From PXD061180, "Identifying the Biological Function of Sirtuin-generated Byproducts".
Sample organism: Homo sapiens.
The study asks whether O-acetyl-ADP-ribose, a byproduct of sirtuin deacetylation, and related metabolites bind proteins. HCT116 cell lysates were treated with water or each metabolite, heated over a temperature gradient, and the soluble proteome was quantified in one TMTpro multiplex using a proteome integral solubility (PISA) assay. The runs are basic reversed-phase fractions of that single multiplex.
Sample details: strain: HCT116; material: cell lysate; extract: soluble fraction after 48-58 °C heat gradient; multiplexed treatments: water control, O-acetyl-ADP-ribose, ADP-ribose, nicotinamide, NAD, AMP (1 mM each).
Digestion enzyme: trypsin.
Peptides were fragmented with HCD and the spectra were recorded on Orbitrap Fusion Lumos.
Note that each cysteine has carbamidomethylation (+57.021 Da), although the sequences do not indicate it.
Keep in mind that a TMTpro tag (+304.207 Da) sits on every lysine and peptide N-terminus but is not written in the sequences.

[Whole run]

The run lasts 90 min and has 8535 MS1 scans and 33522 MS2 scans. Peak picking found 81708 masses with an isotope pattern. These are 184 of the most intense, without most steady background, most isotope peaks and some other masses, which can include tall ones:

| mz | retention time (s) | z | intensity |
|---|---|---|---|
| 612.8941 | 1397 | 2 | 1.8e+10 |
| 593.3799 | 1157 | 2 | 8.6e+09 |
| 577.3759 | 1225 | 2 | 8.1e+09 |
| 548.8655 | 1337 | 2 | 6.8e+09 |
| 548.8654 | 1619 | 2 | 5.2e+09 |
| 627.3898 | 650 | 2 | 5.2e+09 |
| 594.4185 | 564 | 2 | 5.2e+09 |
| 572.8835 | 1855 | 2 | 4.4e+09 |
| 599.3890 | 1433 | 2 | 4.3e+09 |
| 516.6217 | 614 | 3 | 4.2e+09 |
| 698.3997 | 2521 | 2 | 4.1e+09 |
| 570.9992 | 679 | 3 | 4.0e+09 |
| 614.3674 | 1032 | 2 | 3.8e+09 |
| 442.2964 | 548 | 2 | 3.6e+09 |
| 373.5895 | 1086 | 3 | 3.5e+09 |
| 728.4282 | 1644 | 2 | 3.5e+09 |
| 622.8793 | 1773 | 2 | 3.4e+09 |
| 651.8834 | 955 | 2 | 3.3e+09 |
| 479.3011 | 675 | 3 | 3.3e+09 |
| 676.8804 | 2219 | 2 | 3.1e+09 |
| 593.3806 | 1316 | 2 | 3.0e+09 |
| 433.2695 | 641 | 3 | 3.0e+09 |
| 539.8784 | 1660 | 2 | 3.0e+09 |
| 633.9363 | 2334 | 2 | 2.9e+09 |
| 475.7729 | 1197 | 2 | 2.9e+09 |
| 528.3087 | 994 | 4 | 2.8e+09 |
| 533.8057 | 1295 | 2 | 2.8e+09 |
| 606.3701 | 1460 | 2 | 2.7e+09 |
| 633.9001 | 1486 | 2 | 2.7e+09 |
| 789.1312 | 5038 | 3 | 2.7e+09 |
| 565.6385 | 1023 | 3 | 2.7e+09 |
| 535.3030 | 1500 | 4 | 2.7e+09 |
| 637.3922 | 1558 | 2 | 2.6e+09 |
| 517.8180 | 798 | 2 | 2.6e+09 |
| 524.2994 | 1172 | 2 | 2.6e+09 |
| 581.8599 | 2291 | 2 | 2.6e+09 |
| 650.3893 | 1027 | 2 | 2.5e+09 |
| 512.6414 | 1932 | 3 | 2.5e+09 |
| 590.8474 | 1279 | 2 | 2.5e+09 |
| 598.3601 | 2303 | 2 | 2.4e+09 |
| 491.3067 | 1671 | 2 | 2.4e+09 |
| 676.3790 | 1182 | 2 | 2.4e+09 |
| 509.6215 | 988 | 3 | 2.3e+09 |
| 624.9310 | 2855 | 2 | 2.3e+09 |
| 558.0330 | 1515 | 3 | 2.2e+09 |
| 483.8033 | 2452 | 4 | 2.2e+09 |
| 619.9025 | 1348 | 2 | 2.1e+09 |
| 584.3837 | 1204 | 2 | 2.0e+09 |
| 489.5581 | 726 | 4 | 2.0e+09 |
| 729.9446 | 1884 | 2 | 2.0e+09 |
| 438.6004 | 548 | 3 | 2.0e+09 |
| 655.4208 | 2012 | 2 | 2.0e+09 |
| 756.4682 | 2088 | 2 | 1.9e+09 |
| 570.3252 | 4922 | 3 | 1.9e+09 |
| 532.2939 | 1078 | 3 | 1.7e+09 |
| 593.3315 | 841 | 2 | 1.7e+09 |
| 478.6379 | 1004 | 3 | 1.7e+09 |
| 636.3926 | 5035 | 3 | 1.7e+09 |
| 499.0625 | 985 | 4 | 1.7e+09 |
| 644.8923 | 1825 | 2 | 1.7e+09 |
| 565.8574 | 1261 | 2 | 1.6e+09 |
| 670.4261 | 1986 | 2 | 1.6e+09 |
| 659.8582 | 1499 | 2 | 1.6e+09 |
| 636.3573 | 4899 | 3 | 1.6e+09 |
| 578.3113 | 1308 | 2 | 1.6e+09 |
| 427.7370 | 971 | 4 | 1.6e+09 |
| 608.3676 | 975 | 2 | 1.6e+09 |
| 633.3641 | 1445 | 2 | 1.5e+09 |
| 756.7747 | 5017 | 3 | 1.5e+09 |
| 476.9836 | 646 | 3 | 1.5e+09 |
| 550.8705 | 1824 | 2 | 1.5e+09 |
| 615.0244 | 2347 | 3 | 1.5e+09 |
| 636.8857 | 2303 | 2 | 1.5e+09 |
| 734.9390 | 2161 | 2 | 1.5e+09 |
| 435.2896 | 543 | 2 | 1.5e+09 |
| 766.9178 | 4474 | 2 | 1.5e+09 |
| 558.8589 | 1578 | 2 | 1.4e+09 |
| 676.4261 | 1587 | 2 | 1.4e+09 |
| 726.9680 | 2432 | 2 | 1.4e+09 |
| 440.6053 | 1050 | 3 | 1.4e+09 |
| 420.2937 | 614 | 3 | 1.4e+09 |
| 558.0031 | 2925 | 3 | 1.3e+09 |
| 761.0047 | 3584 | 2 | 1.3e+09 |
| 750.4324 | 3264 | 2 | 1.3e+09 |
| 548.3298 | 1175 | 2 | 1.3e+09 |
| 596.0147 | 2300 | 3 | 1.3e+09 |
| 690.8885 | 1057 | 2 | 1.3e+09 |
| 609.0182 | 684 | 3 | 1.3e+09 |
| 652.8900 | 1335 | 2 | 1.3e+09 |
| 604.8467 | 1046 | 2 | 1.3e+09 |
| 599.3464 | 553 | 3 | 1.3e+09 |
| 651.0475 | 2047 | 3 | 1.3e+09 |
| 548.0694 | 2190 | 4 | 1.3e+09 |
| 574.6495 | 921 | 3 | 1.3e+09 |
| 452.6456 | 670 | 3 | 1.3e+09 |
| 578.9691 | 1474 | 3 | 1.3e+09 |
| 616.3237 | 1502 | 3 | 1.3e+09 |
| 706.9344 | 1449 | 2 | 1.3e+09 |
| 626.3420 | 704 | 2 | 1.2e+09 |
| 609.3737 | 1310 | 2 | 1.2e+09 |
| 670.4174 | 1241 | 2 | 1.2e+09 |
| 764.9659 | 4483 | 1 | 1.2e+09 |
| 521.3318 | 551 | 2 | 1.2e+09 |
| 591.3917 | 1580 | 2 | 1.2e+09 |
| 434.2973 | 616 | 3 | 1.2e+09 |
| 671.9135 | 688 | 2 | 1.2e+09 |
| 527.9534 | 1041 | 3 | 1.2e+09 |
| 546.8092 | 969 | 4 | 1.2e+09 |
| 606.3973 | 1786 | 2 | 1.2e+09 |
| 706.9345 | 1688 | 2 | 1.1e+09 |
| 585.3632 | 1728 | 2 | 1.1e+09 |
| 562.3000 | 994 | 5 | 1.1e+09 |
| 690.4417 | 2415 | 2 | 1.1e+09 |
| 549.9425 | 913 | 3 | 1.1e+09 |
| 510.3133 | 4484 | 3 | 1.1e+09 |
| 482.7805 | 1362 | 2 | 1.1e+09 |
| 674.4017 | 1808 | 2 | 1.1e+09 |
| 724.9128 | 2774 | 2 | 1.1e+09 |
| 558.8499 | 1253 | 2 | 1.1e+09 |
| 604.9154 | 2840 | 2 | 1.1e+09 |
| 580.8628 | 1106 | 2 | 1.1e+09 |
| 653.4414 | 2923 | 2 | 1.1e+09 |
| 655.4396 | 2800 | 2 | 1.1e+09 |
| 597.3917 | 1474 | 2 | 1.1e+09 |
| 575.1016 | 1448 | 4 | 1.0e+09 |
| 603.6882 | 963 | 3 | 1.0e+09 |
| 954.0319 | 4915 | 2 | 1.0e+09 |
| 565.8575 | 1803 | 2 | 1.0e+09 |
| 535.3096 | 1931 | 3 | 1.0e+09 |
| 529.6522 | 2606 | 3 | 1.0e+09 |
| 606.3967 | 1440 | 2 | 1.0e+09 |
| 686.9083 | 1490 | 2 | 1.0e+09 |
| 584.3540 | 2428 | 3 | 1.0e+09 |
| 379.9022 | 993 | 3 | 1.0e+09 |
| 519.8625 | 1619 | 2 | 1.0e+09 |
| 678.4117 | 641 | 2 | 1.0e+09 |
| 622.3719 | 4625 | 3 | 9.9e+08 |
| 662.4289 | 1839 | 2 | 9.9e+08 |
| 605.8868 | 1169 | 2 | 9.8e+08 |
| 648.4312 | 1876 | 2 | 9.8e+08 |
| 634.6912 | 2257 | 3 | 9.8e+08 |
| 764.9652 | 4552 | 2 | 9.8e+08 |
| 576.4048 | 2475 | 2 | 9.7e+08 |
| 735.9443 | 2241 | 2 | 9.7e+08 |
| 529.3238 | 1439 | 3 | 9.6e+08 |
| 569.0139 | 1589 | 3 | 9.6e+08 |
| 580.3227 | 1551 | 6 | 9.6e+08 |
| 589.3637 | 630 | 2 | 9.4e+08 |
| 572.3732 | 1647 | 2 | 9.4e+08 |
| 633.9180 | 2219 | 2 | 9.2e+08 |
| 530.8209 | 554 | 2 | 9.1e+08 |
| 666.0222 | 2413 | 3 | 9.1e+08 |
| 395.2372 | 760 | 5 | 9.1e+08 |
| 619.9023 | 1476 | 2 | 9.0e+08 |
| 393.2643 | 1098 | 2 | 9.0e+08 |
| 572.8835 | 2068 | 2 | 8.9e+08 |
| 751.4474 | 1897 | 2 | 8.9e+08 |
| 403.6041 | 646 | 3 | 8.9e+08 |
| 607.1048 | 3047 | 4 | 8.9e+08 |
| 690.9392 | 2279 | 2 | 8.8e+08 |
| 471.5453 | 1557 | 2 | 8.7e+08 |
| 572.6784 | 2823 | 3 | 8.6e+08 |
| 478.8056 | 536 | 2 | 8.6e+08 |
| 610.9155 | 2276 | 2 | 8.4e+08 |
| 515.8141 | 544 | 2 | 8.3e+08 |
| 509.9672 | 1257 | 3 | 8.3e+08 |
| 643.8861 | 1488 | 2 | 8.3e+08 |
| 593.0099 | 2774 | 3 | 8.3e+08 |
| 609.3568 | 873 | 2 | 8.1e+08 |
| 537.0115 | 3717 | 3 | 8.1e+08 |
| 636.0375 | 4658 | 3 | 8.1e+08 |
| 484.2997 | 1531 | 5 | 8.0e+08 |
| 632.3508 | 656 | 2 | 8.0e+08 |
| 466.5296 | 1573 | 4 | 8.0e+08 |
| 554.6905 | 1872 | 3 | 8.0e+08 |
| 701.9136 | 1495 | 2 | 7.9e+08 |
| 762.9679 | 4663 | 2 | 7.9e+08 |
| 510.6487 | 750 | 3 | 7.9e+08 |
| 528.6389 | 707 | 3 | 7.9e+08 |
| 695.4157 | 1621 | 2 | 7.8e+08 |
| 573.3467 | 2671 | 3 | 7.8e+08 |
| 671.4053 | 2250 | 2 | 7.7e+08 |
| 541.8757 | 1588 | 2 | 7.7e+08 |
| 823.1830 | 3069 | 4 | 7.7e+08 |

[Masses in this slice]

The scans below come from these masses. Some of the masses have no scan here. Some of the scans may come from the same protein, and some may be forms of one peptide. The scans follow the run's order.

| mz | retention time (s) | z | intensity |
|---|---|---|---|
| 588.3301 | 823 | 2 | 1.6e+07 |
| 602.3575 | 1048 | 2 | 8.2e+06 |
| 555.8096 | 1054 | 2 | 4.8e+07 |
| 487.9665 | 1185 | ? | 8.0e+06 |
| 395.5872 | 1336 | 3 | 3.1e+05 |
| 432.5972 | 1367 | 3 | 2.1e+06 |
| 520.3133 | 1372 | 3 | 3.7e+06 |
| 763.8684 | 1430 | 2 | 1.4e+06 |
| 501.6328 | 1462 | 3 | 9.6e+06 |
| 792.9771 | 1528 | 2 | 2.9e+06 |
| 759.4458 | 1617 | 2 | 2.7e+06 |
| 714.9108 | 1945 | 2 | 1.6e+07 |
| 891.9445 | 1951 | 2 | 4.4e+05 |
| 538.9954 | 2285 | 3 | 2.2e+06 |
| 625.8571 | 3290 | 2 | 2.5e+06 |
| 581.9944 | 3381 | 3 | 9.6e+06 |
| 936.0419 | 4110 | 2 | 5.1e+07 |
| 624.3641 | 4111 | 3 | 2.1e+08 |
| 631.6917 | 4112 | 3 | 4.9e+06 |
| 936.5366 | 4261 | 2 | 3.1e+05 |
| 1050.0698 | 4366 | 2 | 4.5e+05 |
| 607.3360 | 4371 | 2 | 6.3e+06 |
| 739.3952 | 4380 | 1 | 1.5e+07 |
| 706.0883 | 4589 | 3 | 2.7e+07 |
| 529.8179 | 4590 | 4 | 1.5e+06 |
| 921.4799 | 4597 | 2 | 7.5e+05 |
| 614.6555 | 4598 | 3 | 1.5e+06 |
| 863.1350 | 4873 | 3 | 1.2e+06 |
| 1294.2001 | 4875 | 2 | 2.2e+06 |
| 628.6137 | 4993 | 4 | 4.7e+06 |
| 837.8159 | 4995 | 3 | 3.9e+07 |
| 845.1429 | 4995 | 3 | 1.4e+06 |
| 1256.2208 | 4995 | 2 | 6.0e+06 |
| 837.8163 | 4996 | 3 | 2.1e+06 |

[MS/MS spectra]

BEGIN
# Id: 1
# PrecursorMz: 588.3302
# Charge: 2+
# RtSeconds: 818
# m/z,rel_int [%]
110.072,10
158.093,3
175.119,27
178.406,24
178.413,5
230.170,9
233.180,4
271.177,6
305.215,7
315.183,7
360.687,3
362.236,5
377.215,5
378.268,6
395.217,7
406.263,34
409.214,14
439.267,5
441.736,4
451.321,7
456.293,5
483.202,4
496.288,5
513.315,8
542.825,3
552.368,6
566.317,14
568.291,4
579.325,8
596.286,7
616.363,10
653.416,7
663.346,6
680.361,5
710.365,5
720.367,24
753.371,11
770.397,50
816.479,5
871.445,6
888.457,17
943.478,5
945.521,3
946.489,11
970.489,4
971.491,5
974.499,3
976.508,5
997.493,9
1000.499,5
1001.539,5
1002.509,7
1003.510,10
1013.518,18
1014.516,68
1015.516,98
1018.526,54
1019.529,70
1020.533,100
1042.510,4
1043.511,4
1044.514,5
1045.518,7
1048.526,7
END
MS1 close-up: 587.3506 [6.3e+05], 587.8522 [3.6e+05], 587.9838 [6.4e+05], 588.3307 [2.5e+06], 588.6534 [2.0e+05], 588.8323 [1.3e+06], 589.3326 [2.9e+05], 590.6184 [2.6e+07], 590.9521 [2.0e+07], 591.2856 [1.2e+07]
Sequences that fit:
1. TPCGPALR (secure)
Fragment matches: 175.119 = y1 | 456.293 = y4 | 513.315 = y5 | 770.397 = y7 | 406.263 = b1 | 663.346 = b3 | 720.367 = b4 | 888.457 = b6 | 1001.539 = b7 | 158.093 = y1-NH3 | 271.177 = y2-NH3 | 439.267 = y4-NH3 | 496.288 = y5-NH3 | 753.371 = y7-NH3 | 378.268 = a1 | 579.325 = prec-H2O++ | 483.202 = internal-PCGPA | 596.286 = internal-PCGPAL | 305.215 = cleaved tag

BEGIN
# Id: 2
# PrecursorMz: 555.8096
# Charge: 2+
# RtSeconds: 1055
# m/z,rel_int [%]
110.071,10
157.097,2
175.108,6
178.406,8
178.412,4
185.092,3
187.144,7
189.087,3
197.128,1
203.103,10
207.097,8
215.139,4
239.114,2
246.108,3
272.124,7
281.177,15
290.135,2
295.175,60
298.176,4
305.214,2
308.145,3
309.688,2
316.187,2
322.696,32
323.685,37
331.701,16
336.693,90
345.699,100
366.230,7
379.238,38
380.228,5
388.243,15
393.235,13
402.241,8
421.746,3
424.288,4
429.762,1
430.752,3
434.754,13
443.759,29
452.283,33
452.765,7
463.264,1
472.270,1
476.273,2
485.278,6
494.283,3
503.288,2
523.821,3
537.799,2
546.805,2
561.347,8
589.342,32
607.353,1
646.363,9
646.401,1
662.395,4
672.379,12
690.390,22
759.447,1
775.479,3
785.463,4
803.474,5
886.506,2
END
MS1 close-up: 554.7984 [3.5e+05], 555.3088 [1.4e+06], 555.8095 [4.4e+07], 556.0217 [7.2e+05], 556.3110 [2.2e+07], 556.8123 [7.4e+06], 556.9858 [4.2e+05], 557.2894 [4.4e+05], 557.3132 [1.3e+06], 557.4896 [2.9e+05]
Sequences that fit:
1. FHTITTS (secure)
Fragment matches: 207.097 = y2 | 308.145 = y3 | 452.283 = b1 | 589.342 = b2 | 690.390 = b3 | 803.474 = b4 | 402.241 = b4++ | 452.765 = b5++ | 503.288 = b6++ | 189.087 = y2-H2O | 290.135 = y3-H2O | 672.379 = b3-H2O | 785.463 = b4-H2O | 393.235 = b4-H2O++ | 886.506 = b5-H2O | 443.759 = b5-H2O++ | 494.283 = b6-H2O++ | 424.288 = a1 | 561.347 = a2 | 662.395 = a3 | 775.479 = a4 | 546.805 = prec-H2O++ | 298.176 = internal-TIT-H2O | 316.187 = internal-TIT | 110.071 = imm H | 305.214 = cleaved tag

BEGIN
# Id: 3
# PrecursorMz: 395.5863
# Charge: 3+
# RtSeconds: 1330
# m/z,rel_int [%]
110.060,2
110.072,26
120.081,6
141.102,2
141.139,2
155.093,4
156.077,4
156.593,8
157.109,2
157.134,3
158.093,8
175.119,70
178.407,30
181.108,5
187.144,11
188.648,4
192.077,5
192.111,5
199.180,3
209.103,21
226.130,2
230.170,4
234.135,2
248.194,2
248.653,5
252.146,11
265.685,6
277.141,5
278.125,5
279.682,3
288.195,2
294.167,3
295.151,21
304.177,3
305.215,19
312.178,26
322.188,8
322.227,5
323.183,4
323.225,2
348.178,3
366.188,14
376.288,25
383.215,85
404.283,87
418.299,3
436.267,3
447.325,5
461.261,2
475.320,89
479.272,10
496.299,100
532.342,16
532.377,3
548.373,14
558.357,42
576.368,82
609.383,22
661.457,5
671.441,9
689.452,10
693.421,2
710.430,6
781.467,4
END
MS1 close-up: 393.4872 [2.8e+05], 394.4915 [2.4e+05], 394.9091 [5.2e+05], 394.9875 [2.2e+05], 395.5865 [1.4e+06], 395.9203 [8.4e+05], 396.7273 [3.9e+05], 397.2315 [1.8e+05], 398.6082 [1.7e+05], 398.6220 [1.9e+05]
Sequences that fit:
1. VATILAHR (secure)
Fragment matches: 175.119 = y1 | 312.178 = y2 | 156.593 = y2++ | 383.215 = y3 | 192.111 = y3++ | 496.299 = y4 | 248.653 = y4++ | 609.383 = y5 | 710.430 = y6 | 781.467 = y7 | 404.283 = b1 | 475.320 = b2 | 576.368 = b3 | 689.452 = b4 | 157.109 = y1-H2O | 158.093 = y1-NH3 | 294.167 = y2-H2O | 295.151 = y2-NH3 | 366.188 = y3-NH3 | 479.272 = y4-NH3 | 558.357 = b3-H2O | 671.441 = b4-H2O | 376.288 = a1 | 447.325 = a2 | 548.373 = a3 | 661.457 = a4 | 181.108 = internal-AH-CO | 209.103 = internal-AH | 322.188 = internal-LAH | 110.072 = imm H | 305.215 = cleaved tag

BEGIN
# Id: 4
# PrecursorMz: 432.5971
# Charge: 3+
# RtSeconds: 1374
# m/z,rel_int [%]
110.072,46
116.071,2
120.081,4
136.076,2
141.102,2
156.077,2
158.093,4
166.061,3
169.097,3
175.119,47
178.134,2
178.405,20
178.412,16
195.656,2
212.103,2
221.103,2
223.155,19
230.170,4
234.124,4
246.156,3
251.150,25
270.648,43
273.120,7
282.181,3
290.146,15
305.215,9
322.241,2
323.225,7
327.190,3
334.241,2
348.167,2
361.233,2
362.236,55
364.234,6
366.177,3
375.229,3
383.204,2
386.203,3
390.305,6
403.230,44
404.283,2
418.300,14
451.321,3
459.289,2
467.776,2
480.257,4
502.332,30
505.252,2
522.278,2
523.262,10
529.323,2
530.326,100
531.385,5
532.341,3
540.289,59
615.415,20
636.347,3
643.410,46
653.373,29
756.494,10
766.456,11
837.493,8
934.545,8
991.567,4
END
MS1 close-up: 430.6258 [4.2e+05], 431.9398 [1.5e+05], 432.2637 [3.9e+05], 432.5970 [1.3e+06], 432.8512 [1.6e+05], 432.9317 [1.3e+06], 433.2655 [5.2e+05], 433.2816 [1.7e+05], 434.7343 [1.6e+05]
Sequences that fit:
1. GPALLHIDR (secure)
Fragment matches: 175.119 = y1 | 290.146 = y2 | 403.230 = y3 | 540.289 = y4 | 270.648 = y4++ | 653.373 = y5 | 327.190 = y5++ | 766.456 = y6 | 837.493 = y7 | 934.545 = y8 | 467.776 = y8++ | 362.236 = b1 | 459.289 = b2 | 530.326 = b3 | 643.410 = b4 | 756.494 = b5 | 158.093 = y1-NH3 | 273.120 = y2-NH3 | 386.203 = y3-NH3 | 522.278 = y4-H2O | 523.262 = y4-NH3 | 636.347 = y5-NH3 | 334.241 = a1 | 502.332 = a3 | 615.415 = a4 | 141.102 = internal-PA-CO | 169.097 = internal-PA | 223.155 = internal-LH-CO | 251.150 = internal-LH | 282.181 = internal-PAL | 364.234 = internal-LLH | 366.177 = internal-HID | 110.072 = imm H | 305.215 = cleaved tag

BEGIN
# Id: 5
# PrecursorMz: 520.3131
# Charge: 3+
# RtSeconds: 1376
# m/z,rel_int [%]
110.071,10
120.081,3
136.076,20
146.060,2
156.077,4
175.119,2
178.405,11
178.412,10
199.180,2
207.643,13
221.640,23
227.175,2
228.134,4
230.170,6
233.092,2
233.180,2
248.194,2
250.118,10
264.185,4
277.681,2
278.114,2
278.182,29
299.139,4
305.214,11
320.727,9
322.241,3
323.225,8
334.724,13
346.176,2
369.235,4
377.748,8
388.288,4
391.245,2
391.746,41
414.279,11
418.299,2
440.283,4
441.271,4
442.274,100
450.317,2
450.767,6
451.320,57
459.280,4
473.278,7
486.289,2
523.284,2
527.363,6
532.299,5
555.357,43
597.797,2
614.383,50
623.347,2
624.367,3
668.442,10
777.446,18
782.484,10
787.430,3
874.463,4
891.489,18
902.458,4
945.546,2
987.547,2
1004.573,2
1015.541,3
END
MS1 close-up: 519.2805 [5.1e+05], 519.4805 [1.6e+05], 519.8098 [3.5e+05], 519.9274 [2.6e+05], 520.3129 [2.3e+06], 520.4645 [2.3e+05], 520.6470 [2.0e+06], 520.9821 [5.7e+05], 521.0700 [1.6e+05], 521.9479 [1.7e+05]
Sequences that fit:
1. HLLNYYK (secure)
Fragment matches: 451.320 = y1 | 614.383 = y2 | 777.446 = y3 | 891.489 = y4 | 1004.573 = y5 | 442.274 = b1 | 221.640 = b1++ | 555.357 = b2 | 278.182 = b2++ | 668.442 = b3 | 334.724 = b3++ | 782.484 = b4 | 391.746 = b4++ | 945.546 = b5 | 473.278 = b5++ | 874.463 = y4-NH3 | 987.547 = y5-NH3 | 414.279 = a1 | 527.363 = a2 | 199.180 = internal-LL-CO | 227.175 = internal-LL | 228.134 = internal-LN | 250.118 = internal-NY-CO | 278.114 = internal-NY | 110.071 = imm H | 136.076 = imm Y | 305.214 = cleaved tag

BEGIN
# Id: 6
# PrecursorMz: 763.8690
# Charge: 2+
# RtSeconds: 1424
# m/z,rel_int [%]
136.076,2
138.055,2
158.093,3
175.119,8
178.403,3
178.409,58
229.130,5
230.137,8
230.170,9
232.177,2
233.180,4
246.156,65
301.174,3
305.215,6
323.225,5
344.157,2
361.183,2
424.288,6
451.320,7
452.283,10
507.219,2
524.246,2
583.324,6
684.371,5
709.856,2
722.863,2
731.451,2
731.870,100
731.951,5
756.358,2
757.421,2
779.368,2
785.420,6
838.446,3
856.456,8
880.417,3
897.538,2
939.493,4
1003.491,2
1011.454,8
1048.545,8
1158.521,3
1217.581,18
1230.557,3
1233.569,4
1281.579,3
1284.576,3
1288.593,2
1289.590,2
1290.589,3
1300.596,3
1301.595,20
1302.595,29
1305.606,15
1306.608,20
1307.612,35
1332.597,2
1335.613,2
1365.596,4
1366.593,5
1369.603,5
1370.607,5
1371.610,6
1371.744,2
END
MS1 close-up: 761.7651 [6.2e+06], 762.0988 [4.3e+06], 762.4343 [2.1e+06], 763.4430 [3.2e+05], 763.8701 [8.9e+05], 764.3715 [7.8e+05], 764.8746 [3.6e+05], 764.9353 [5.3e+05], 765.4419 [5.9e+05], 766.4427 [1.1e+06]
Sequences that fit:
1. FMTTAM(+15.99)YDAR (secure)
Fragment matches: 175.119 = y1 | 246.156 = y2 | 361.183 = y3 | 524.246 = y4 | 452.283 = b1 | 583.324 = b2 | 684.371 = b3 | 785.420 = b4 | 856.456 = b5 | 1003.491 = b6 | 1281.579 = b8 | 158.093 = y1-NH3 | 229.130 = y2-NH3 | 344.157 = y3-NH3 | 507.219 = y4-NH3 | 779.368 = y7-CH4SO | 880.417 = y8-CH4SO | 1011.454 = y9-CH4SO | 838.446 = b5-H2O | 939.493 = b6-CH4SO | 1217.581 = b8-CH4SO | 424.288 = a1 | 757.421 = a4 | 731.870 = prec-CH4SO++ | 136.076 = imm Y | 305.215 = cleaved tag

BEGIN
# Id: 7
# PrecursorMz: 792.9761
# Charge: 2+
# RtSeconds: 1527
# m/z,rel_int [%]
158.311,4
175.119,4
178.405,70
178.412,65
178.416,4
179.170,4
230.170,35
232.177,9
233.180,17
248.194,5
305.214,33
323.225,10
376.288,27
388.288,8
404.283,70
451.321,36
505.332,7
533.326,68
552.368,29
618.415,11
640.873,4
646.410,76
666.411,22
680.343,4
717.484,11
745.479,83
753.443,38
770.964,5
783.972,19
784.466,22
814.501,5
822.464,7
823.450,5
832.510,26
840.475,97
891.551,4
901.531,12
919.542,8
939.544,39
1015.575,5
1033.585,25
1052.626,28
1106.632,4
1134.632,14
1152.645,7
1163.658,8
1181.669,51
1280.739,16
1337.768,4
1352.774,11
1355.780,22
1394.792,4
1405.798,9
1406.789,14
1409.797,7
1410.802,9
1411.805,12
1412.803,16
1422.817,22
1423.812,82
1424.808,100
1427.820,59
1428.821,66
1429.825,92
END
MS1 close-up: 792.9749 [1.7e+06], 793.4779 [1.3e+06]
Sequences that fit:
1. VELVSSNTK (secure)
Fragment matches: 451.321 = y1 | 552.368 = y2 | 666.411 = y3 | 753.443 = y4 | 840.475 = y5 | 939.544 = y6 | 1052.626 = y7 | 1181.669 = y8 | 404.283 = b1 | 533.326 = b2 | 646.410 = b3 | 745.479 = b4 | 832.510 = b5 | 919.542 = b6 | 1033.585 = b7 | 1134.632 = b8 | 822.464 = y5-H2O | 823.450 = y5-NH3 | 1163.658 = y8-H2O | 814.501 = b5-H2O | 901.531 = b6-H2O | 1015.575 = b7-H2O | 376.288 = a1 | 505.332 = a2 | 618.415 = a3 | 717.484 = a4 | 891.551 = a6 | 1106.632 = a8 | 783.972 = prec-H2O++ | 784.466 = prec-NH3++ | 305.214 = cleaved tag

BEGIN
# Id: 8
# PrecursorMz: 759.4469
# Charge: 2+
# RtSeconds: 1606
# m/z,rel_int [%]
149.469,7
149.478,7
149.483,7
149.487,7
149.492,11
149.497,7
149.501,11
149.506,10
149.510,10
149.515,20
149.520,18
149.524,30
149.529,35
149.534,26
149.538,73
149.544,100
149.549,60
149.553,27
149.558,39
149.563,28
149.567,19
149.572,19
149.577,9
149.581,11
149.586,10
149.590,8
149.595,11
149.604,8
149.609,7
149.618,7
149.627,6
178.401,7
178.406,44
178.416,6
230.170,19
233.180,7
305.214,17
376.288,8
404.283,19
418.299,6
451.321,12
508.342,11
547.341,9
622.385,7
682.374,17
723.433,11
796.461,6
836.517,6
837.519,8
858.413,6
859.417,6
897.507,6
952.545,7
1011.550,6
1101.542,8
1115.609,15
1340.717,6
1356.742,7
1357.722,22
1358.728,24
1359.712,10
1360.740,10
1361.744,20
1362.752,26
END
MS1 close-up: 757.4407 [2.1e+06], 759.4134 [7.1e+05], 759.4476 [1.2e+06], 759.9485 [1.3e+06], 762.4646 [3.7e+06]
Sequences that fit:
1. VYDITNGK (probable)
Fragment matches: 451.321 = y1 | 508.342 = y2 | 622.385 = y3 | 723.433 = y4 | 836.517 = y5 | 404.283 = b1 | 682.374 = b3 | 376.288 = a1 | 305.214 = cleaved tag

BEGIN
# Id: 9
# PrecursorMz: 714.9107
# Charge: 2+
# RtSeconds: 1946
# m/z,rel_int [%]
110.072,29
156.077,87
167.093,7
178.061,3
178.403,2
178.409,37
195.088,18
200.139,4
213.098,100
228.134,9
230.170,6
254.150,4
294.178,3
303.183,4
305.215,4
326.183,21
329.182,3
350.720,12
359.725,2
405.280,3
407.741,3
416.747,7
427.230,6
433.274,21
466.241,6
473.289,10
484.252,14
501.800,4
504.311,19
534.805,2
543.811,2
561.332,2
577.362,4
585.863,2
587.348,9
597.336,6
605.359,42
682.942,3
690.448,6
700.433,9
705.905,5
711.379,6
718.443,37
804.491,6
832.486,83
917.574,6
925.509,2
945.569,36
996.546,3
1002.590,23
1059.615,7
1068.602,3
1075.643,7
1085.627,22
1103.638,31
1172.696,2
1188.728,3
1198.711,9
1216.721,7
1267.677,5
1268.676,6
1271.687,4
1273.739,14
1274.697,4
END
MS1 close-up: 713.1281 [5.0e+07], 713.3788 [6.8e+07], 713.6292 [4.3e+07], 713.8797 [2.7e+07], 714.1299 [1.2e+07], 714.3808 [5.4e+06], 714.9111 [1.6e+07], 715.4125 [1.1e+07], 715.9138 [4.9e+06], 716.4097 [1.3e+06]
Sequences that fit:
1. QATINIGTIGH (secure)
Fragment matches: 156.077 = y1 | 213.098 = y2 | 326.183 = y3 | 427.230 = y4 | 484.252 = y5 | 597.336 = y6 | 711.379 = y7 | 925.509 = y9 | 996.546 = y10 | 433.274 = b1 | 504.311 = b2 | 605.359 = b3 | 718.443 = b4 | 832.486 = b5 | 945.569 = b6 | 1002.590 = b7 | 1103.638 = b8 | 1216.721 = b9 | 1273.739 = b10 | 195.088 = y2-H2O | 466.241 = y5-H2O | 587.348 = b3-H2O | 700.433 = b4-H2O | 1085.627 = b8-H2O | 1198.711 = b9-H2O | 405.280 = a1 | 577.362 = a3 | 690.448 = a4 | 804.491 = a5 | 917.574 = a6 | 1075.643 = a8 | 1188.728 = a9 | 705.905 = prec-H2O++ | 200.139 = internal-IN-CO | 228.134 = internal-IN | 329.182 = internal-TIN | 110.072 = imm H | 305.215 = cleaved tag

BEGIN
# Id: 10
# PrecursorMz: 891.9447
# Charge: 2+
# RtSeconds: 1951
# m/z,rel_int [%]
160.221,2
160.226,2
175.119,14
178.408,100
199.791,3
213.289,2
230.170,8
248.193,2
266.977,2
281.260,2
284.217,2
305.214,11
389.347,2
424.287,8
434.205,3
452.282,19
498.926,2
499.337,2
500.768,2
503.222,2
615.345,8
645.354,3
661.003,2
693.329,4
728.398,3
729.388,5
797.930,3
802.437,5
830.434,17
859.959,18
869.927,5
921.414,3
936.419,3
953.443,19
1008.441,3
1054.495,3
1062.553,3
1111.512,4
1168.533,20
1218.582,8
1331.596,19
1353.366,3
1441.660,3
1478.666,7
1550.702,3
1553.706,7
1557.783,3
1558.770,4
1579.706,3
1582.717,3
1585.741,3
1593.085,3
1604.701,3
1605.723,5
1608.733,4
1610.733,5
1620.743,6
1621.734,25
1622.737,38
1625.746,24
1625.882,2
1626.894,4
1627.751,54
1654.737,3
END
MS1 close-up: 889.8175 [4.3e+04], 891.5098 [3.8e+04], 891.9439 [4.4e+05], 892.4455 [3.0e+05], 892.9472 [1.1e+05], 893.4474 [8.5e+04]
Sequences that fit:
1. FYGGTPYGGQFER (secure)
Fragment matches: 175.119 = y1 | 693.329 = y6 | 953.443 = y8 | 1054.495 = y9 | 1111.512 = y10 | 1168.533 = y11 | 1331.596 = y12 | 452.282 = b1 | 615.345 = b2 | 729.388 = b4 | 830.434 = b5 | 434.205 = y3-NH3 | 936.419 = y8-NH3 | 424.287 = a1 | 802.437 = a5 | 503.222 = internal-PYGGQ | 305.214 = cleaved tag

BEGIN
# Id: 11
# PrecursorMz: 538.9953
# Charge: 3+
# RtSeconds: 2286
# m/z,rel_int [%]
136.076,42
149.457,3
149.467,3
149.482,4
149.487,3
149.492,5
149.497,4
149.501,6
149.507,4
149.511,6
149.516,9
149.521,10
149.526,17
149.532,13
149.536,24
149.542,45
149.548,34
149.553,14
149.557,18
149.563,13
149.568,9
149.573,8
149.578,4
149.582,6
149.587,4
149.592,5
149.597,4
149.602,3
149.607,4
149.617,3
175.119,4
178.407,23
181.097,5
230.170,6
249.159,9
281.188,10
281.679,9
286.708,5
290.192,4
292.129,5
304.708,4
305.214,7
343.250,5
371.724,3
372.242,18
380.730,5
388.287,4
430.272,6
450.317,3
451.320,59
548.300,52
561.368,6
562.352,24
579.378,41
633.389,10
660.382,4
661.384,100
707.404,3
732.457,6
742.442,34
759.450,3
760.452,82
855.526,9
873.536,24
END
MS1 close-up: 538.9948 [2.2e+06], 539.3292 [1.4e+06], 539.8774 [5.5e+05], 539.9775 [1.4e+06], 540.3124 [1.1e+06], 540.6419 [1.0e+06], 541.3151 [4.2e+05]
Sequences that fit:
1. GGEIVLYQK (secure)
Fragment matches: 451.320 = y1 | 579.378 = y2 | 290.192 = y2++ | 742.442 = y3 | 371.724 = y3++ | 855.526 = y4 | 548.300 = b3 | 661.384 = b4 | 760.452 = b5 | 873.536 = b6 | 561.368 = y2-H2O | 562.352 = y2-NH3 | 281.679 = y2-NH3++ | 633.389 = a4 | 732.457 = a5 | 292.129 = internal-YQ | 136.076 = imm Y | 305.214 = cleaved tag

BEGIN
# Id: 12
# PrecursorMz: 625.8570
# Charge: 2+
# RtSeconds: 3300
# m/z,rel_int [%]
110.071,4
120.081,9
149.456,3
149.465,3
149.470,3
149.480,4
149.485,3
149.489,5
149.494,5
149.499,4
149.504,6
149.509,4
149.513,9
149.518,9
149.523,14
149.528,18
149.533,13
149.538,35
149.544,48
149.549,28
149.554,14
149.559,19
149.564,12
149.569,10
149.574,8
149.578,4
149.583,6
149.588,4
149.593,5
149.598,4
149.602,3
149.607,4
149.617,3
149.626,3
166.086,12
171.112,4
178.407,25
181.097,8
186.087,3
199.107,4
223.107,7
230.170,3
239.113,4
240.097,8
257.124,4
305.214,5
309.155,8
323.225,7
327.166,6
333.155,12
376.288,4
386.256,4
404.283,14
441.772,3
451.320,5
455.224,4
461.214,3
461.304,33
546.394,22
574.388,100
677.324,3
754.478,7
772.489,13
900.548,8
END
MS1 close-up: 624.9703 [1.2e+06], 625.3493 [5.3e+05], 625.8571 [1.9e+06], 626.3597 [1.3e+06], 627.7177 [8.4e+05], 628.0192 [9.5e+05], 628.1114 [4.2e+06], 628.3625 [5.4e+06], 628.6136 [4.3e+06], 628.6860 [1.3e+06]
Sequences that fit:
1. VGLPTQQGF (secure)
Fragment matches: 166.086 = y1 | 223.107 = y2 | 677.324 = y6 | 404.283 = b1 | 461.304 = b2 | 574.388 = b3 | 772.489 = b5 | 900.548 = b6 | 333.155 = y3-H2O | 461.214 = y4-H2O | 754.478 = b5-H2O | 376.288 = a1 | 546.394 = a3 | 309.155 = internal-PTQ-H2O | 327.166 = internal-PTQ | 455.224 = internal-PTQQ | 120.081 = imm F | 305.214 = cleaved tag

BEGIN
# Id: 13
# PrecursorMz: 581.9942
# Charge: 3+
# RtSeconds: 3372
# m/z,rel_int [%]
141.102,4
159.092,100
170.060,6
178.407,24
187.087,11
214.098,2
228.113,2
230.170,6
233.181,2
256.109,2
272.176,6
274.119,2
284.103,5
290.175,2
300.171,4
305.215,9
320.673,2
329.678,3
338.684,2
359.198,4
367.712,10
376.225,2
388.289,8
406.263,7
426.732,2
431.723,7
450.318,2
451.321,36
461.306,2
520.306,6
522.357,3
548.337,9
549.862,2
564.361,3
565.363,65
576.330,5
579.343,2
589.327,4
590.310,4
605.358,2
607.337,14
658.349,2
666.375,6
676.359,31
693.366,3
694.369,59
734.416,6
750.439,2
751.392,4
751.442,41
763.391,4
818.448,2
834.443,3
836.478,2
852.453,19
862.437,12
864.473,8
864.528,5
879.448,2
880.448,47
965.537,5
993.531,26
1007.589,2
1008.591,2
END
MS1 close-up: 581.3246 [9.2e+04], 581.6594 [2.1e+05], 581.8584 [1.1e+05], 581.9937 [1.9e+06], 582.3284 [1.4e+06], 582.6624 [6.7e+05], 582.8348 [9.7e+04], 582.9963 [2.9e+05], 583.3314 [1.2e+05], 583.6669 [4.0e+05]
Sequences that fit:
1. TNSSWLWNK (secure)
Fragment matches: 451.321 = y1 | 565.363 = y2 | 751.442 = y3 | 376.225 = y3++ | 864.528 = y4 | 406.263 = b1 | 520.306 = b2 | 607.337 = b3 | 694.369 = b4 | 880.448 = b5 | 993.531 = b6 | 548.337 = y2-NH3 | 734.416 = y3-NH3 | 367.712 = y3-NH3++ | 589.327 = b3-H2O | 590.310 = b3-NH3 | 676.359 = b4-H2O | 862.437 = b5-H2O | 579.343 = a3 | 666.375 = a4 | 852.453 = a5 | 965.537 = a6 | 256.109 = internal-SW-H2O | 272.176 = internal-WL-CO | 274.119 = internal-SW | 300.171 = internal-WL | 159.092 = imm W | 305.215 = cleaved tag

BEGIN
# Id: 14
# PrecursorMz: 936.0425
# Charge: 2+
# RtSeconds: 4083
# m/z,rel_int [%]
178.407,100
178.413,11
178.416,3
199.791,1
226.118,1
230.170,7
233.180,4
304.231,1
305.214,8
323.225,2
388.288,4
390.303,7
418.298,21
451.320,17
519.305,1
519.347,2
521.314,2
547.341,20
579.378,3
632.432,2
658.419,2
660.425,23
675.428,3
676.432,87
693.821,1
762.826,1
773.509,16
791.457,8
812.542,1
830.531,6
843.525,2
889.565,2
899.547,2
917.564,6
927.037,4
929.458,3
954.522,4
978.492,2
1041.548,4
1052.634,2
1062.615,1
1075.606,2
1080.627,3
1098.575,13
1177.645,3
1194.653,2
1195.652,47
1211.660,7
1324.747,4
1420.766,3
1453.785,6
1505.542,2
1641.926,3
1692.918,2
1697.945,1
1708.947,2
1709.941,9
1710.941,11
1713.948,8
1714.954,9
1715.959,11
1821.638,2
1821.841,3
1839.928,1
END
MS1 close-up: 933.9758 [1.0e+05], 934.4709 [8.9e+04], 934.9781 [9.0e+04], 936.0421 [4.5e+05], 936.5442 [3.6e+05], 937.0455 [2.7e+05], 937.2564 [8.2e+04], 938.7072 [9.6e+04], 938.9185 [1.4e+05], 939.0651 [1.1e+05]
Sequences that fit:
1. IELLGSYDPQK (secure)
Fragment matches: 451.320 = y1 | 579.378 = y2 | 676.432 = y3 | 791.457 = y4 | 954.522 = y5 | 1041.548 = y6 | 1098.575 = y7 | 1211.660 = y8 | 1324.747 = y9 | 1453.785 = y10 | 418.298 = b1 | 547.341 = b2 | 660.425 = b3 | 773.509 = b4 | 830.531 = b5 | 917.564 = b6 | 1080.627 = b7 | 1195.652 = b8 | 1420.766 = b10 | 658.419 = y3-H2O | 899.547 = b6-H2O | 1062.615 = b7-H2O | 1177.645 = b8-H2O | 390.303 = a1 | 519.347 = a2 | 632.432 = a3 | 889.565 = a6 | 1052.634 = a7 | 927.037 = prec-H2O++ | 226.118 = internal-PQ | 305.214 = cleaved tag

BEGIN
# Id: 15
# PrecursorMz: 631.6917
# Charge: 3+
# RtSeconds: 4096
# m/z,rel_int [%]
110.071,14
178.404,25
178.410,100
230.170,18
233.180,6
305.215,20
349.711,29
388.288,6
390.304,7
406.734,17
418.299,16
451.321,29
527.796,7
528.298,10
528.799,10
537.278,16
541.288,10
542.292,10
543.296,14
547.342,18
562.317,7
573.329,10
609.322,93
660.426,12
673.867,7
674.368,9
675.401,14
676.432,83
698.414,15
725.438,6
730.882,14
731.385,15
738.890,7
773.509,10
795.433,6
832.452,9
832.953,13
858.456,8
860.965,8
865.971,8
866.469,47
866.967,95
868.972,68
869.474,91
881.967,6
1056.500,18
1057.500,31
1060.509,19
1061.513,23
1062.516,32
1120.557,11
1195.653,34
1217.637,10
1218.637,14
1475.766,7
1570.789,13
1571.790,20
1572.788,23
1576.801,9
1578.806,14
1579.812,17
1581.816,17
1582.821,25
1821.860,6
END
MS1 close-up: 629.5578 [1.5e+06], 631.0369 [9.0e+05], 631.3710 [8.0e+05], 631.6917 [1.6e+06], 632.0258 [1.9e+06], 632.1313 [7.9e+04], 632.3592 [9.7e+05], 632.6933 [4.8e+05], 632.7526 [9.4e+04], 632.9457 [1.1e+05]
Compared with scan 14, the neutral mass is about 21.98 Da heavier. Shared peaks include that scan's b1, b2, b3, b4, y1 and y3. Shifted by that mass: that scan's b8 to 1217.637, y7 to 1120.557, y10 to 1475.766.
Sequences that fit:
1. IELLGSYDPQK with a sodium ion in place of a proton (+21.982 Da); the site is not settled (probable)
Fragment matches: 451.321 = y1 | 676.432 = y3 | 1120.557 = y7 | 673.867 = y9++ | 1475.766 = y10 | 418.299 = b1 | 547.342 = b2 | 660.426 = b3 | 773.509 = b4 | 1217.637 = b8 | 795.433 = y4-H2O | 390.304 = a1 | 305.215 = cleaved tag | 674.368 = y9++ iso1 | 1218.637 = b8 iso1

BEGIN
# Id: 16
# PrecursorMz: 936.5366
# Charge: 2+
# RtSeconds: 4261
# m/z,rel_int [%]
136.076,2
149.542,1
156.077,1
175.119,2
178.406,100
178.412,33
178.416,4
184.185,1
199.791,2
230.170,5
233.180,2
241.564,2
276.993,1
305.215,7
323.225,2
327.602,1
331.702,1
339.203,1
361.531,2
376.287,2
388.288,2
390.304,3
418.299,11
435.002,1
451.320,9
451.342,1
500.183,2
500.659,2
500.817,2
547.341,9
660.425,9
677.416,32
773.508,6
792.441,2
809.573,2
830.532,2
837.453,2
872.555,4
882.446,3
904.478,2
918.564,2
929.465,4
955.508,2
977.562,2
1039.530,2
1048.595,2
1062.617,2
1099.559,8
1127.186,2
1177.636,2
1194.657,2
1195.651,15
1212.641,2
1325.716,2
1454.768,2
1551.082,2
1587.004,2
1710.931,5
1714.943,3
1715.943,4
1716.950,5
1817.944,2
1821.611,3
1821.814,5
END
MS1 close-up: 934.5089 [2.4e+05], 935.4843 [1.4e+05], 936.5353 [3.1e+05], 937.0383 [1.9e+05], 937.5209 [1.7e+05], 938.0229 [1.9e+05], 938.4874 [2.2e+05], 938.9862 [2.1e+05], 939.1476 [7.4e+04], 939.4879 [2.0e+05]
Relative to scan 14, the neutral mass is about 0.99 Da heavier. Shared peaks include that scan's b1, b2, b3, b4, b5, b8 and y1. Moved by the same mass: that scan's y3 to 677.416, y4 to 792.441, y5 to 955.508, y7 to 1099.559, y8 to 1212.641.
Sequences that fit:
1. IELLGSYDPQ(+0.98)K (secure)
Fragment matches: 451.320 = y1 | 677.416 = y3 | 792.441 = y4 | 955.508 = y5 | 1099.559 = y7 | 1212.641 = y8 | 1325.716 = y9 | 1454.768 = y10 | 418.299 = b1 | 547.341 = b2 | 660.425 = b3 | 773.508 = b4 | 830.532 = b5 | 1195.651 = b8 | 1062.617 = b7-H2O | 1177.636 = b8-H2O | 390.304 = a1 | 136.076 = imm Y | 305.215 = cleaved tag

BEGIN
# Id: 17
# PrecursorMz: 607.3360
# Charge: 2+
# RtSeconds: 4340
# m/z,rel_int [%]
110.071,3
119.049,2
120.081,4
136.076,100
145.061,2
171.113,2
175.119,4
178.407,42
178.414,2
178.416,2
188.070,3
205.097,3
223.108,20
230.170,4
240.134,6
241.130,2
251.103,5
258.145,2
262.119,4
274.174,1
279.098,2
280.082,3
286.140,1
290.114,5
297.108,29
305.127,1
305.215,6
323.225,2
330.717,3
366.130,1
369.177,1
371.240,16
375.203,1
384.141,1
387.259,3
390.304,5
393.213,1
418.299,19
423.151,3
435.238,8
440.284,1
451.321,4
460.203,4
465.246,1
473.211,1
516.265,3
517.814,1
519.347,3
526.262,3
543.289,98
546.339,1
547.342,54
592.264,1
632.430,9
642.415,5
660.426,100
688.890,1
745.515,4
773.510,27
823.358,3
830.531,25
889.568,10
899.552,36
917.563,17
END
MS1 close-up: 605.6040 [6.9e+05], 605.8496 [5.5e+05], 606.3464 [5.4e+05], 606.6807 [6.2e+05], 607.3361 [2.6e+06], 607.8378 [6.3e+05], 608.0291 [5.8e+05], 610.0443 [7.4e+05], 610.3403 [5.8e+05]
Relative to scan 14, this peptide measures about 657.41 Da lighter. Recurring here: that scan's b1, b2, b3, b4, b5 and b6. Shifted by that mass: scan 14's y5 to 297.108 (y2 here), y6 to 384.141 (y3 here).
Sequences that fit:
1. IELLGSYD (secure)
Fragment matches: 297.108 = y2 | 384.141 = y3 | 418.299 = b1 | 547.342 = b2 | 660.426 = b3 | 773.510 = b4 | 830.531 = b5 | 917.563 = b6 | 279.098 = y2-H2O | 366.130 = y3-H2O | 423.151 = y4-H2O | 642.415 = b3-H2O | 899.552 = b6-H2O | 390.304 = a1 | 519.347 = a2 | 632.430 = a3 | 745.515 = a4 | 889.568 = a6 | 145.061 = internal-GS | 171.113 = internal-LG | 223.108 = internal-SY-CO | 240.134 = internal-LGS-H2O | 251.103 = internal-SY | 258.145 = internal-LGS | 136.076 = imm Y | 305.215 = cleaved tag

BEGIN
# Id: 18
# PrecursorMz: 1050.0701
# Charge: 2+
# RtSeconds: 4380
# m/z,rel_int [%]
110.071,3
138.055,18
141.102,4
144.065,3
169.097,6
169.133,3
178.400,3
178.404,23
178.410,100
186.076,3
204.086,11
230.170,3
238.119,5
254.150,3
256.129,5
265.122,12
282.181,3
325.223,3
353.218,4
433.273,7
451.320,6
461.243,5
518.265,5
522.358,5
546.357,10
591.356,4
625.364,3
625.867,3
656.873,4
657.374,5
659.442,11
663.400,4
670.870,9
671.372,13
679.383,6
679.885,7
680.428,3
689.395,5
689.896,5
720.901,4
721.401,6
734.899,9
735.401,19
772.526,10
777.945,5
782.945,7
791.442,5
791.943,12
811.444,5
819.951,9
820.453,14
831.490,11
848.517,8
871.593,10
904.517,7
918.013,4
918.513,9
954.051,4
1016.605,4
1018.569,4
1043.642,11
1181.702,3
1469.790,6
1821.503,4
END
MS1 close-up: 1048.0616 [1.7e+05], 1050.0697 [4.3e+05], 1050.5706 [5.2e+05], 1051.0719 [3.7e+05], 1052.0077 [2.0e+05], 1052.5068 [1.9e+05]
Sequences that fit:
1. QLILVGDHCQLGPVVM(+15.99) (secure)
Fragment matches: 265.122 = y2 | 461.243 = y4 | 518.265 = y5 | 433.273 = b1 | 546.357 = b2 | 659.442 = b3 | 772.526 = b4 | 871.593 = b5 | 1043.642 = b7 | 670.870 = b9++ | 734.899 = b10++ | 791.442 = b11++ | 819.951 = b12++ | 918.013 = b14++ | 811.444 = b12-NH3++ | 254.150 = internal-GPV | 353.218 = internal-GPVV | 110.071 = imm H | 671.372 = b9++ iso1 | 820.453 = b12++ iso1

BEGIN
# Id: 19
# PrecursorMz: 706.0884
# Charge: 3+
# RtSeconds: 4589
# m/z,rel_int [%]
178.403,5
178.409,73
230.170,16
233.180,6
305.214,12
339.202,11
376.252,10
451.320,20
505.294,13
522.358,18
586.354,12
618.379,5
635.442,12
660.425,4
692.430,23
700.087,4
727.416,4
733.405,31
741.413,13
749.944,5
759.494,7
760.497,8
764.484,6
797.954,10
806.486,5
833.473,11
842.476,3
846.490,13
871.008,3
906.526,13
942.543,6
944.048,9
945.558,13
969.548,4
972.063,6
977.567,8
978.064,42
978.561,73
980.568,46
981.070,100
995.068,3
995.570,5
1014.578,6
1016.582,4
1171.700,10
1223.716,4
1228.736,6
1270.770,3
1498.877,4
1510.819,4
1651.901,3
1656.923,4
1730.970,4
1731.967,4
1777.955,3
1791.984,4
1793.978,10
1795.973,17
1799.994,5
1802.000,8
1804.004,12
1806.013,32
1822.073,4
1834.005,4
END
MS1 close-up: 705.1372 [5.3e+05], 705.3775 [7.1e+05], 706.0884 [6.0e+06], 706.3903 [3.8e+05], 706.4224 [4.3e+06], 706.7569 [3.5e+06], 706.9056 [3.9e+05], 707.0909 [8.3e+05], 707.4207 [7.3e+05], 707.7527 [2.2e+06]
Sequences that fit:
1. AELDEVNKSAK (probable)
Fragment matches: 451.320 = y1 | 522.358 = y2 | 692.430 = y7++ | 1498.877 = y8 | 749.944 = y8++ | 806.486 = y9++ | 871.008 = y10++ | 376.252 = b1 | 505.294 = b2 | 618.379 = b3 | 733.405 = b4 | 797.954 = b9++ | 833.473 = b10++ | 700.087 = prec-H2O+++ | 305.214 = cleaved tag

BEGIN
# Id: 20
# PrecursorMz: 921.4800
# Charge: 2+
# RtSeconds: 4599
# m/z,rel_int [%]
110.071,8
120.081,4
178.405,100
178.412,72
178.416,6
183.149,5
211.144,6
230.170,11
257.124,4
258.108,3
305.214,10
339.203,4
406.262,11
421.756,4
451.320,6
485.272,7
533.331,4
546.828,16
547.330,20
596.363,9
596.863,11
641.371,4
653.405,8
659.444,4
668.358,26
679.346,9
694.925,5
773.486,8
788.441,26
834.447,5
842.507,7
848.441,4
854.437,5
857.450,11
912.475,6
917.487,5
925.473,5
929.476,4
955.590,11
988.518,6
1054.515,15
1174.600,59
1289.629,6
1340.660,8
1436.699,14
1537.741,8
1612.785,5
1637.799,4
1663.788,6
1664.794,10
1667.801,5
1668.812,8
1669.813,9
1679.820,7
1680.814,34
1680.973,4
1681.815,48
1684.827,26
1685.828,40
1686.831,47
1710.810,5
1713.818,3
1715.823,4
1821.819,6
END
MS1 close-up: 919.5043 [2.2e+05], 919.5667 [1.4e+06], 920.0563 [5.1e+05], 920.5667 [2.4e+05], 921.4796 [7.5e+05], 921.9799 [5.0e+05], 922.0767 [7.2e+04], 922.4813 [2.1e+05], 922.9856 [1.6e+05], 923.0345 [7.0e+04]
Sequences that fit:
1. TFDWAEFRPIQQ (secure)
Fragment matches: 485.272 = y4 | 641.371 = y5 | 788.441 = y6 | 917.487 = y7 | 988.518 = y8 | 1174.600 = y9 | 1289.629 = y10 | 1436.699 = y11 | 406.262 = b1 | 668.358 = b3 | 854.437 = b4 | 925.473 = b5 | 1054.515 = b6 | 679.346 = b8++ | 848.441 = b11++ | 257.124 = y2-H2O | 258.108 = y2-NH3 | 1340.660 = b8-NH3 | 912.475 = prec-H2O++ | 339.203 = internal-PIQ | 120.081 = imm F | 305.214 = cleaved tag

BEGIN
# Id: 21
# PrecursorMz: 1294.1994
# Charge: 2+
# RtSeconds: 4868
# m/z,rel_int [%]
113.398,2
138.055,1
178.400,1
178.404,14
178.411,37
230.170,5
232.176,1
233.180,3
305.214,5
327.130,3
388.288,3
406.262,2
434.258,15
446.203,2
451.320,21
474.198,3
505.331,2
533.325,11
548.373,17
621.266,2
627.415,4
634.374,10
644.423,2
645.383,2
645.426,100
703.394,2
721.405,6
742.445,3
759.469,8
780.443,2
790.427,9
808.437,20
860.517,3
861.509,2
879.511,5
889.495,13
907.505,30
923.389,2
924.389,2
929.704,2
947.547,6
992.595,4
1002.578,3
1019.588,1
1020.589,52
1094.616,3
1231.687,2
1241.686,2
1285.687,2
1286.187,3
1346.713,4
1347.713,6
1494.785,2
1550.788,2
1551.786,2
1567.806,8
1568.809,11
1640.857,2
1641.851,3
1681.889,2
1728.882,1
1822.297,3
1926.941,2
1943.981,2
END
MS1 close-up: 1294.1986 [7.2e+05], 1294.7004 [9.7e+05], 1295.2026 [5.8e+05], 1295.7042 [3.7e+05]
Sequences that fit:
1. EVTSSVLPNDFFSTNPPK (secure)
Fragment matches: 451.320 = y1 | 548.373 = y2 | 645.426 = y3 | 759.469 = y4 | 860.517 = y5 | 947.547 = y6 | 1094.616 = y7 | 1241.686 = y8 | 1567.806 = y11 | 434.258 = b1 | 533.325 = b2 | 634.374 = b3 | 721.405 = b4 | 808.437 = b5 | 907.505 = b6 | 1020.589 = b7 | 1231.687 = b9 | 1346.713 = b10 | 1640.857 = b12 | 627.415 = y3-H2O | 742.445 = y4-NH3 | 1550.788 = y11-NH3 | 703.394 = b4-H2O | 790.427 = b5-H2O | 889.495 = b6-H2O | 1002.578 = b7-H2O | 406.262 = a1 | 505.331 = a2 | 780.443 = a5 | 879.511 = a6 | 992.595 = a7 | 1285.687 = prec-NH3++ | 327.130 = internal-PND | 474.198 = internal-PNDF | 621.266 = internal-PNDFF | 305.214 = cleaved tag | 1286.187 = prec-NH3++ iso1 | 1347.713 = b10 iso1 | 1551.786 = y11-NH3 iso1 | 1568.809 = y11 iso1 | 1641.851 = b12 iso1

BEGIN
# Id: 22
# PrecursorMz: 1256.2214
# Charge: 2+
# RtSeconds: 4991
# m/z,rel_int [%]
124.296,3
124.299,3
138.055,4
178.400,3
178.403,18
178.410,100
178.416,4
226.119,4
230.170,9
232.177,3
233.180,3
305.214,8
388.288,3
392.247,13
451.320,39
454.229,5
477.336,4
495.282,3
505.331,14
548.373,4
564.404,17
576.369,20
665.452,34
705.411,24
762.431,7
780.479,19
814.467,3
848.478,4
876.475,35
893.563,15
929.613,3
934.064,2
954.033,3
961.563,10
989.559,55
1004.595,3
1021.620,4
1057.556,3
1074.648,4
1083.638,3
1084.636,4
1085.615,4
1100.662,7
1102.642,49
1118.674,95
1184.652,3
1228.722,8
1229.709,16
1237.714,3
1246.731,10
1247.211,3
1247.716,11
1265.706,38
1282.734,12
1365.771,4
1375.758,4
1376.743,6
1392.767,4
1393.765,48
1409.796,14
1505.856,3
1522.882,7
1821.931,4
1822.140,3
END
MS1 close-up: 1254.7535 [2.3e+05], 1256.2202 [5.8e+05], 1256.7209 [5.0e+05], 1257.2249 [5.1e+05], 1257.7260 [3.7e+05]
Sequences that fit:
1. SLAEGNLLYQPQLDTLK (secure)
Fragment matches: 451.320 = y1 | 564.404 = y2 | 665.452 = y3 | 780.479 = y4 | 893.563 = y5 | 1021.620 = y6 | 1118.674 = y7 | 1246.731 = y8 | 1409.796 = y9 | 1522.882 = y10 | 392.247 = b1 | 505.331 = b2 | 576.369 = b3 | 705.411 = b4 | 762.431 = b5 | 876.475 = b6 | 989.559 = b7 | 1102.642 = b8 | 1265.706 = b9 | 1393.765 = b10 | 1004.595 = y6-NH3 | 1100.662 = y7-H2O | 1228.722 = y8-H2O | 1229.709 = y8-NH3 | 1392.767 = y9-NH3 | 1505.856 = y10-NH3 | 1084.636 = b8-H2O | 1085.615 = b8-NH3 | 1375.758 = b10-H2O | 1376.743 = b10-NH3 | 477.336 = a2 | 548.373 = a3 | 848.478 = a6 | 961.563 = a7 | 1074.648 = a8 | 1237.714 = a9 | 1365.771 = a10 | 1247.211 = prec-H2O++ | 1247.716 = prec-NH3++ | 226.119 = internal-QP | 454.229 = internal-PQLD | 305.214 = cleaved tag

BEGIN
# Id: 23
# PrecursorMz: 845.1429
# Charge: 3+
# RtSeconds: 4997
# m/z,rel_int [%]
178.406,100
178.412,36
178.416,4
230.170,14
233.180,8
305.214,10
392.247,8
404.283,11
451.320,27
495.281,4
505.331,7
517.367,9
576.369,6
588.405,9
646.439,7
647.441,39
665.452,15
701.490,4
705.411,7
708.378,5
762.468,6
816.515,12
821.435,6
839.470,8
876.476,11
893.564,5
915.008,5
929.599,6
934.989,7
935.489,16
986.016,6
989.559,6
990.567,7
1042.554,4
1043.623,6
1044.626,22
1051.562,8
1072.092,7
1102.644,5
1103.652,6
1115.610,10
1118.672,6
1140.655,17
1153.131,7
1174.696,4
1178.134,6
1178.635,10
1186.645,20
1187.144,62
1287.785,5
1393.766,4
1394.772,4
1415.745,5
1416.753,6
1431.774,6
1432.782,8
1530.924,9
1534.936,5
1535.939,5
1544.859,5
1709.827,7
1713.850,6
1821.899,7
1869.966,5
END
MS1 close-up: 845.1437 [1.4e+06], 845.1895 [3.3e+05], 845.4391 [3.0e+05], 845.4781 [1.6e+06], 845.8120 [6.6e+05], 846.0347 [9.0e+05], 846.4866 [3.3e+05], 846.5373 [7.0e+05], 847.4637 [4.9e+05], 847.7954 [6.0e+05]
Against scan 22, this peptide measures about 21.98 Da heavier. Shared peaks include that scan's b3, b4, b6, b7, b8, b10, y1 and y3. Shifted by that mass: that scan's y7 to 1140.655, y9 to 1431.774, y10 to 1544.859.
Sequences that fit:
1. SLAEGNLLYQPQLDTLK with a sodium ion in place of a proton (+21.982 Da) (unlocalised) (probable)
Fragment matches: 451.320 = y1 | 665.452 = y3 | 1140.655 = y7 | 1431.774 = y9 | 1544.859 = y10 | 915.008 = y13++ | 392.247 = b1 | 505.331 = b2 | 576.369 = b3 | 705.411 = b4 | 876.476 = b6 | 989.559 = b7 | 1102.644 = b8 | 1393.766 = b10 | 647.441 = y3-H2O | 839.470 = prec-NH3+++ | 305.214 = cleaved tag | 990.567 = b7 iso1 | 1103.652 = b8 iso1 | 1394.772 = b10 iso1 | 1432.782 = y9 iso1

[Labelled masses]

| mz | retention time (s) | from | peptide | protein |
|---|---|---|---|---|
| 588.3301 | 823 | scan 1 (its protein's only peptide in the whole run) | TPCGPALR | METTL16 (rests on one peptide) |
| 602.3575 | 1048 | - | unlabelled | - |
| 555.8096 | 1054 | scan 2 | FHTITTS | RAB10 |
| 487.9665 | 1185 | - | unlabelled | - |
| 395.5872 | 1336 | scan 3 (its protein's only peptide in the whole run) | VATILAHR | C2orf69 (rests on one peptide) |
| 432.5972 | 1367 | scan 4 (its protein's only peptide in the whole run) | GPALLHIDR | ERCC6 (rests on one peptide) |
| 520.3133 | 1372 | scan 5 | HLLNYYK | UPF1 |
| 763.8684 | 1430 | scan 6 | FMTTAM(+15.99)YDAR | UPF1 |
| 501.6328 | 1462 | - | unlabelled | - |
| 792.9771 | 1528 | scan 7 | VELVSSNTK | CRYBG3 |
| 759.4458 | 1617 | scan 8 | VYDITNGK | RAB10 |
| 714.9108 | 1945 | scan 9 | QATINIGTIGH | EIF2S3B (or a close relative) |
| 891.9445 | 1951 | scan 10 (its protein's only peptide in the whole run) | FYGGTPYGGQFER | DDX21 (rests on one peptide) |
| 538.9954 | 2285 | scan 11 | GGEIVLYQK | CRYBG3 |
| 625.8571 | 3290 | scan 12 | VGLPTQQGF | VPS37B |
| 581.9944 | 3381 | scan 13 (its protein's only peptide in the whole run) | TNSSWLWNK | LAP3 (rests on one peptide) |
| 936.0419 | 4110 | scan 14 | IELLGSYDPQK | ACP1 |
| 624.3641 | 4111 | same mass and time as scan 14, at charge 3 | IELLGSYDPQK | ACP1 |
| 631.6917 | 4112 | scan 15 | IELLGSYDPQK with a sodium ion in place of a proton (+21.982 Da); the site is not settled | ACP1 |
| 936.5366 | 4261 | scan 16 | IELLGSYDPQ(+0.98)K | ACP1 |
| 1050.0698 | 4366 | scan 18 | QLILVGDHCQLGPVVM(+15.99) | UPF1 |
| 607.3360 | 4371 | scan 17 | IELLGSYD | ACP1 |
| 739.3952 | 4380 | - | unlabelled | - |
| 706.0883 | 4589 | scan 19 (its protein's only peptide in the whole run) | AELDEVNKSAK | LMNB2 (rests on one peptide) |
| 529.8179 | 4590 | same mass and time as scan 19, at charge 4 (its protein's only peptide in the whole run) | AELDEVNKSAK | LMNB2 (rests on one peptide) |
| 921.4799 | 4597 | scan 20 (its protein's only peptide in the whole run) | TFDWAEFRPIQQ | MPRIP (rests on one peptide) |
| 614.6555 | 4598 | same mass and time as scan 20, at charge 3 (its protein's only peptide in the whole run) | TFDWAEFRPIQQ | MPRIP (rests on one peptide) |
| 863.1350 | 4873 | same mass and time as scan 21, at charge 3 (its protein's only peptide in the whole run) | EVTSSVLPNDFFSTNPPK | ZNF830 (rests on one peptide) |
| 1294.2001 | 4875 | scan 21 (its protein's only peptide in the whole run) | EVTSSVLPNDFFSTNPPK | ZNF830 (rests on one peptide) |
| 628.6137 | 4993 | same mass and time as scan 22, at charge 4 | SLAEGNLLYQPQLDTLK | VPS37B |
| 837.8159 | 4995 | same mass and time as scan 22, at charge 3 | SLAEGNLLYQPQLDTLK | VPS37B |
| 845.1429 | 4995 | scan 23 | SLAEGNLLYQPQLDTLK plus a sodium ion in place of a proton (+21.982 Da), site not determined | VPS37B |
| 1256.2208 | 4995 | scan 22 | SLAEGNLLYQPQLDTLK | VPS37B |
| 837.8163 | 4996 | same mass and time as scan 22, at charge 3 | SLAEGNLLYQPQLDTLK | VPS37B |

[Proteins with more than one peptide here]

- Scans 2 and 8: 2 peptides of Ras-related protein Rab-10 (RAB10, P61026). These scans cover residues 71-77 and 88-95 of its 200 residues.
- Scans 5, 6 and 18: 3 peptides of Regulator of nonsense transcripts 1 (UPF1, Q92900). These scans cover residues 667-682, 898-904 and 940-949 of its 1129 residues.
- Scans 7 and 11: 2 peptides of Very large A-kinase anchor protein (CRYBG3, Q68DQ2). These scans cover residues 783-791 and 1395-1403 of its 2970 residues.
- Scans 12, 22 and 23: 2 peptides of Vacuolar protein sorting-associated protein 37B (VPS37B, Q9H9H4). These scans cover residues 54-70 and 247-255 of its 285 residues.
- Scans 14, 15, 16 and 17: 2 peptides of Low molecular weight phosphotyrosine protein phosphatase (ACP1, P24666). These scans cover residues 114-124 of its 158 residues.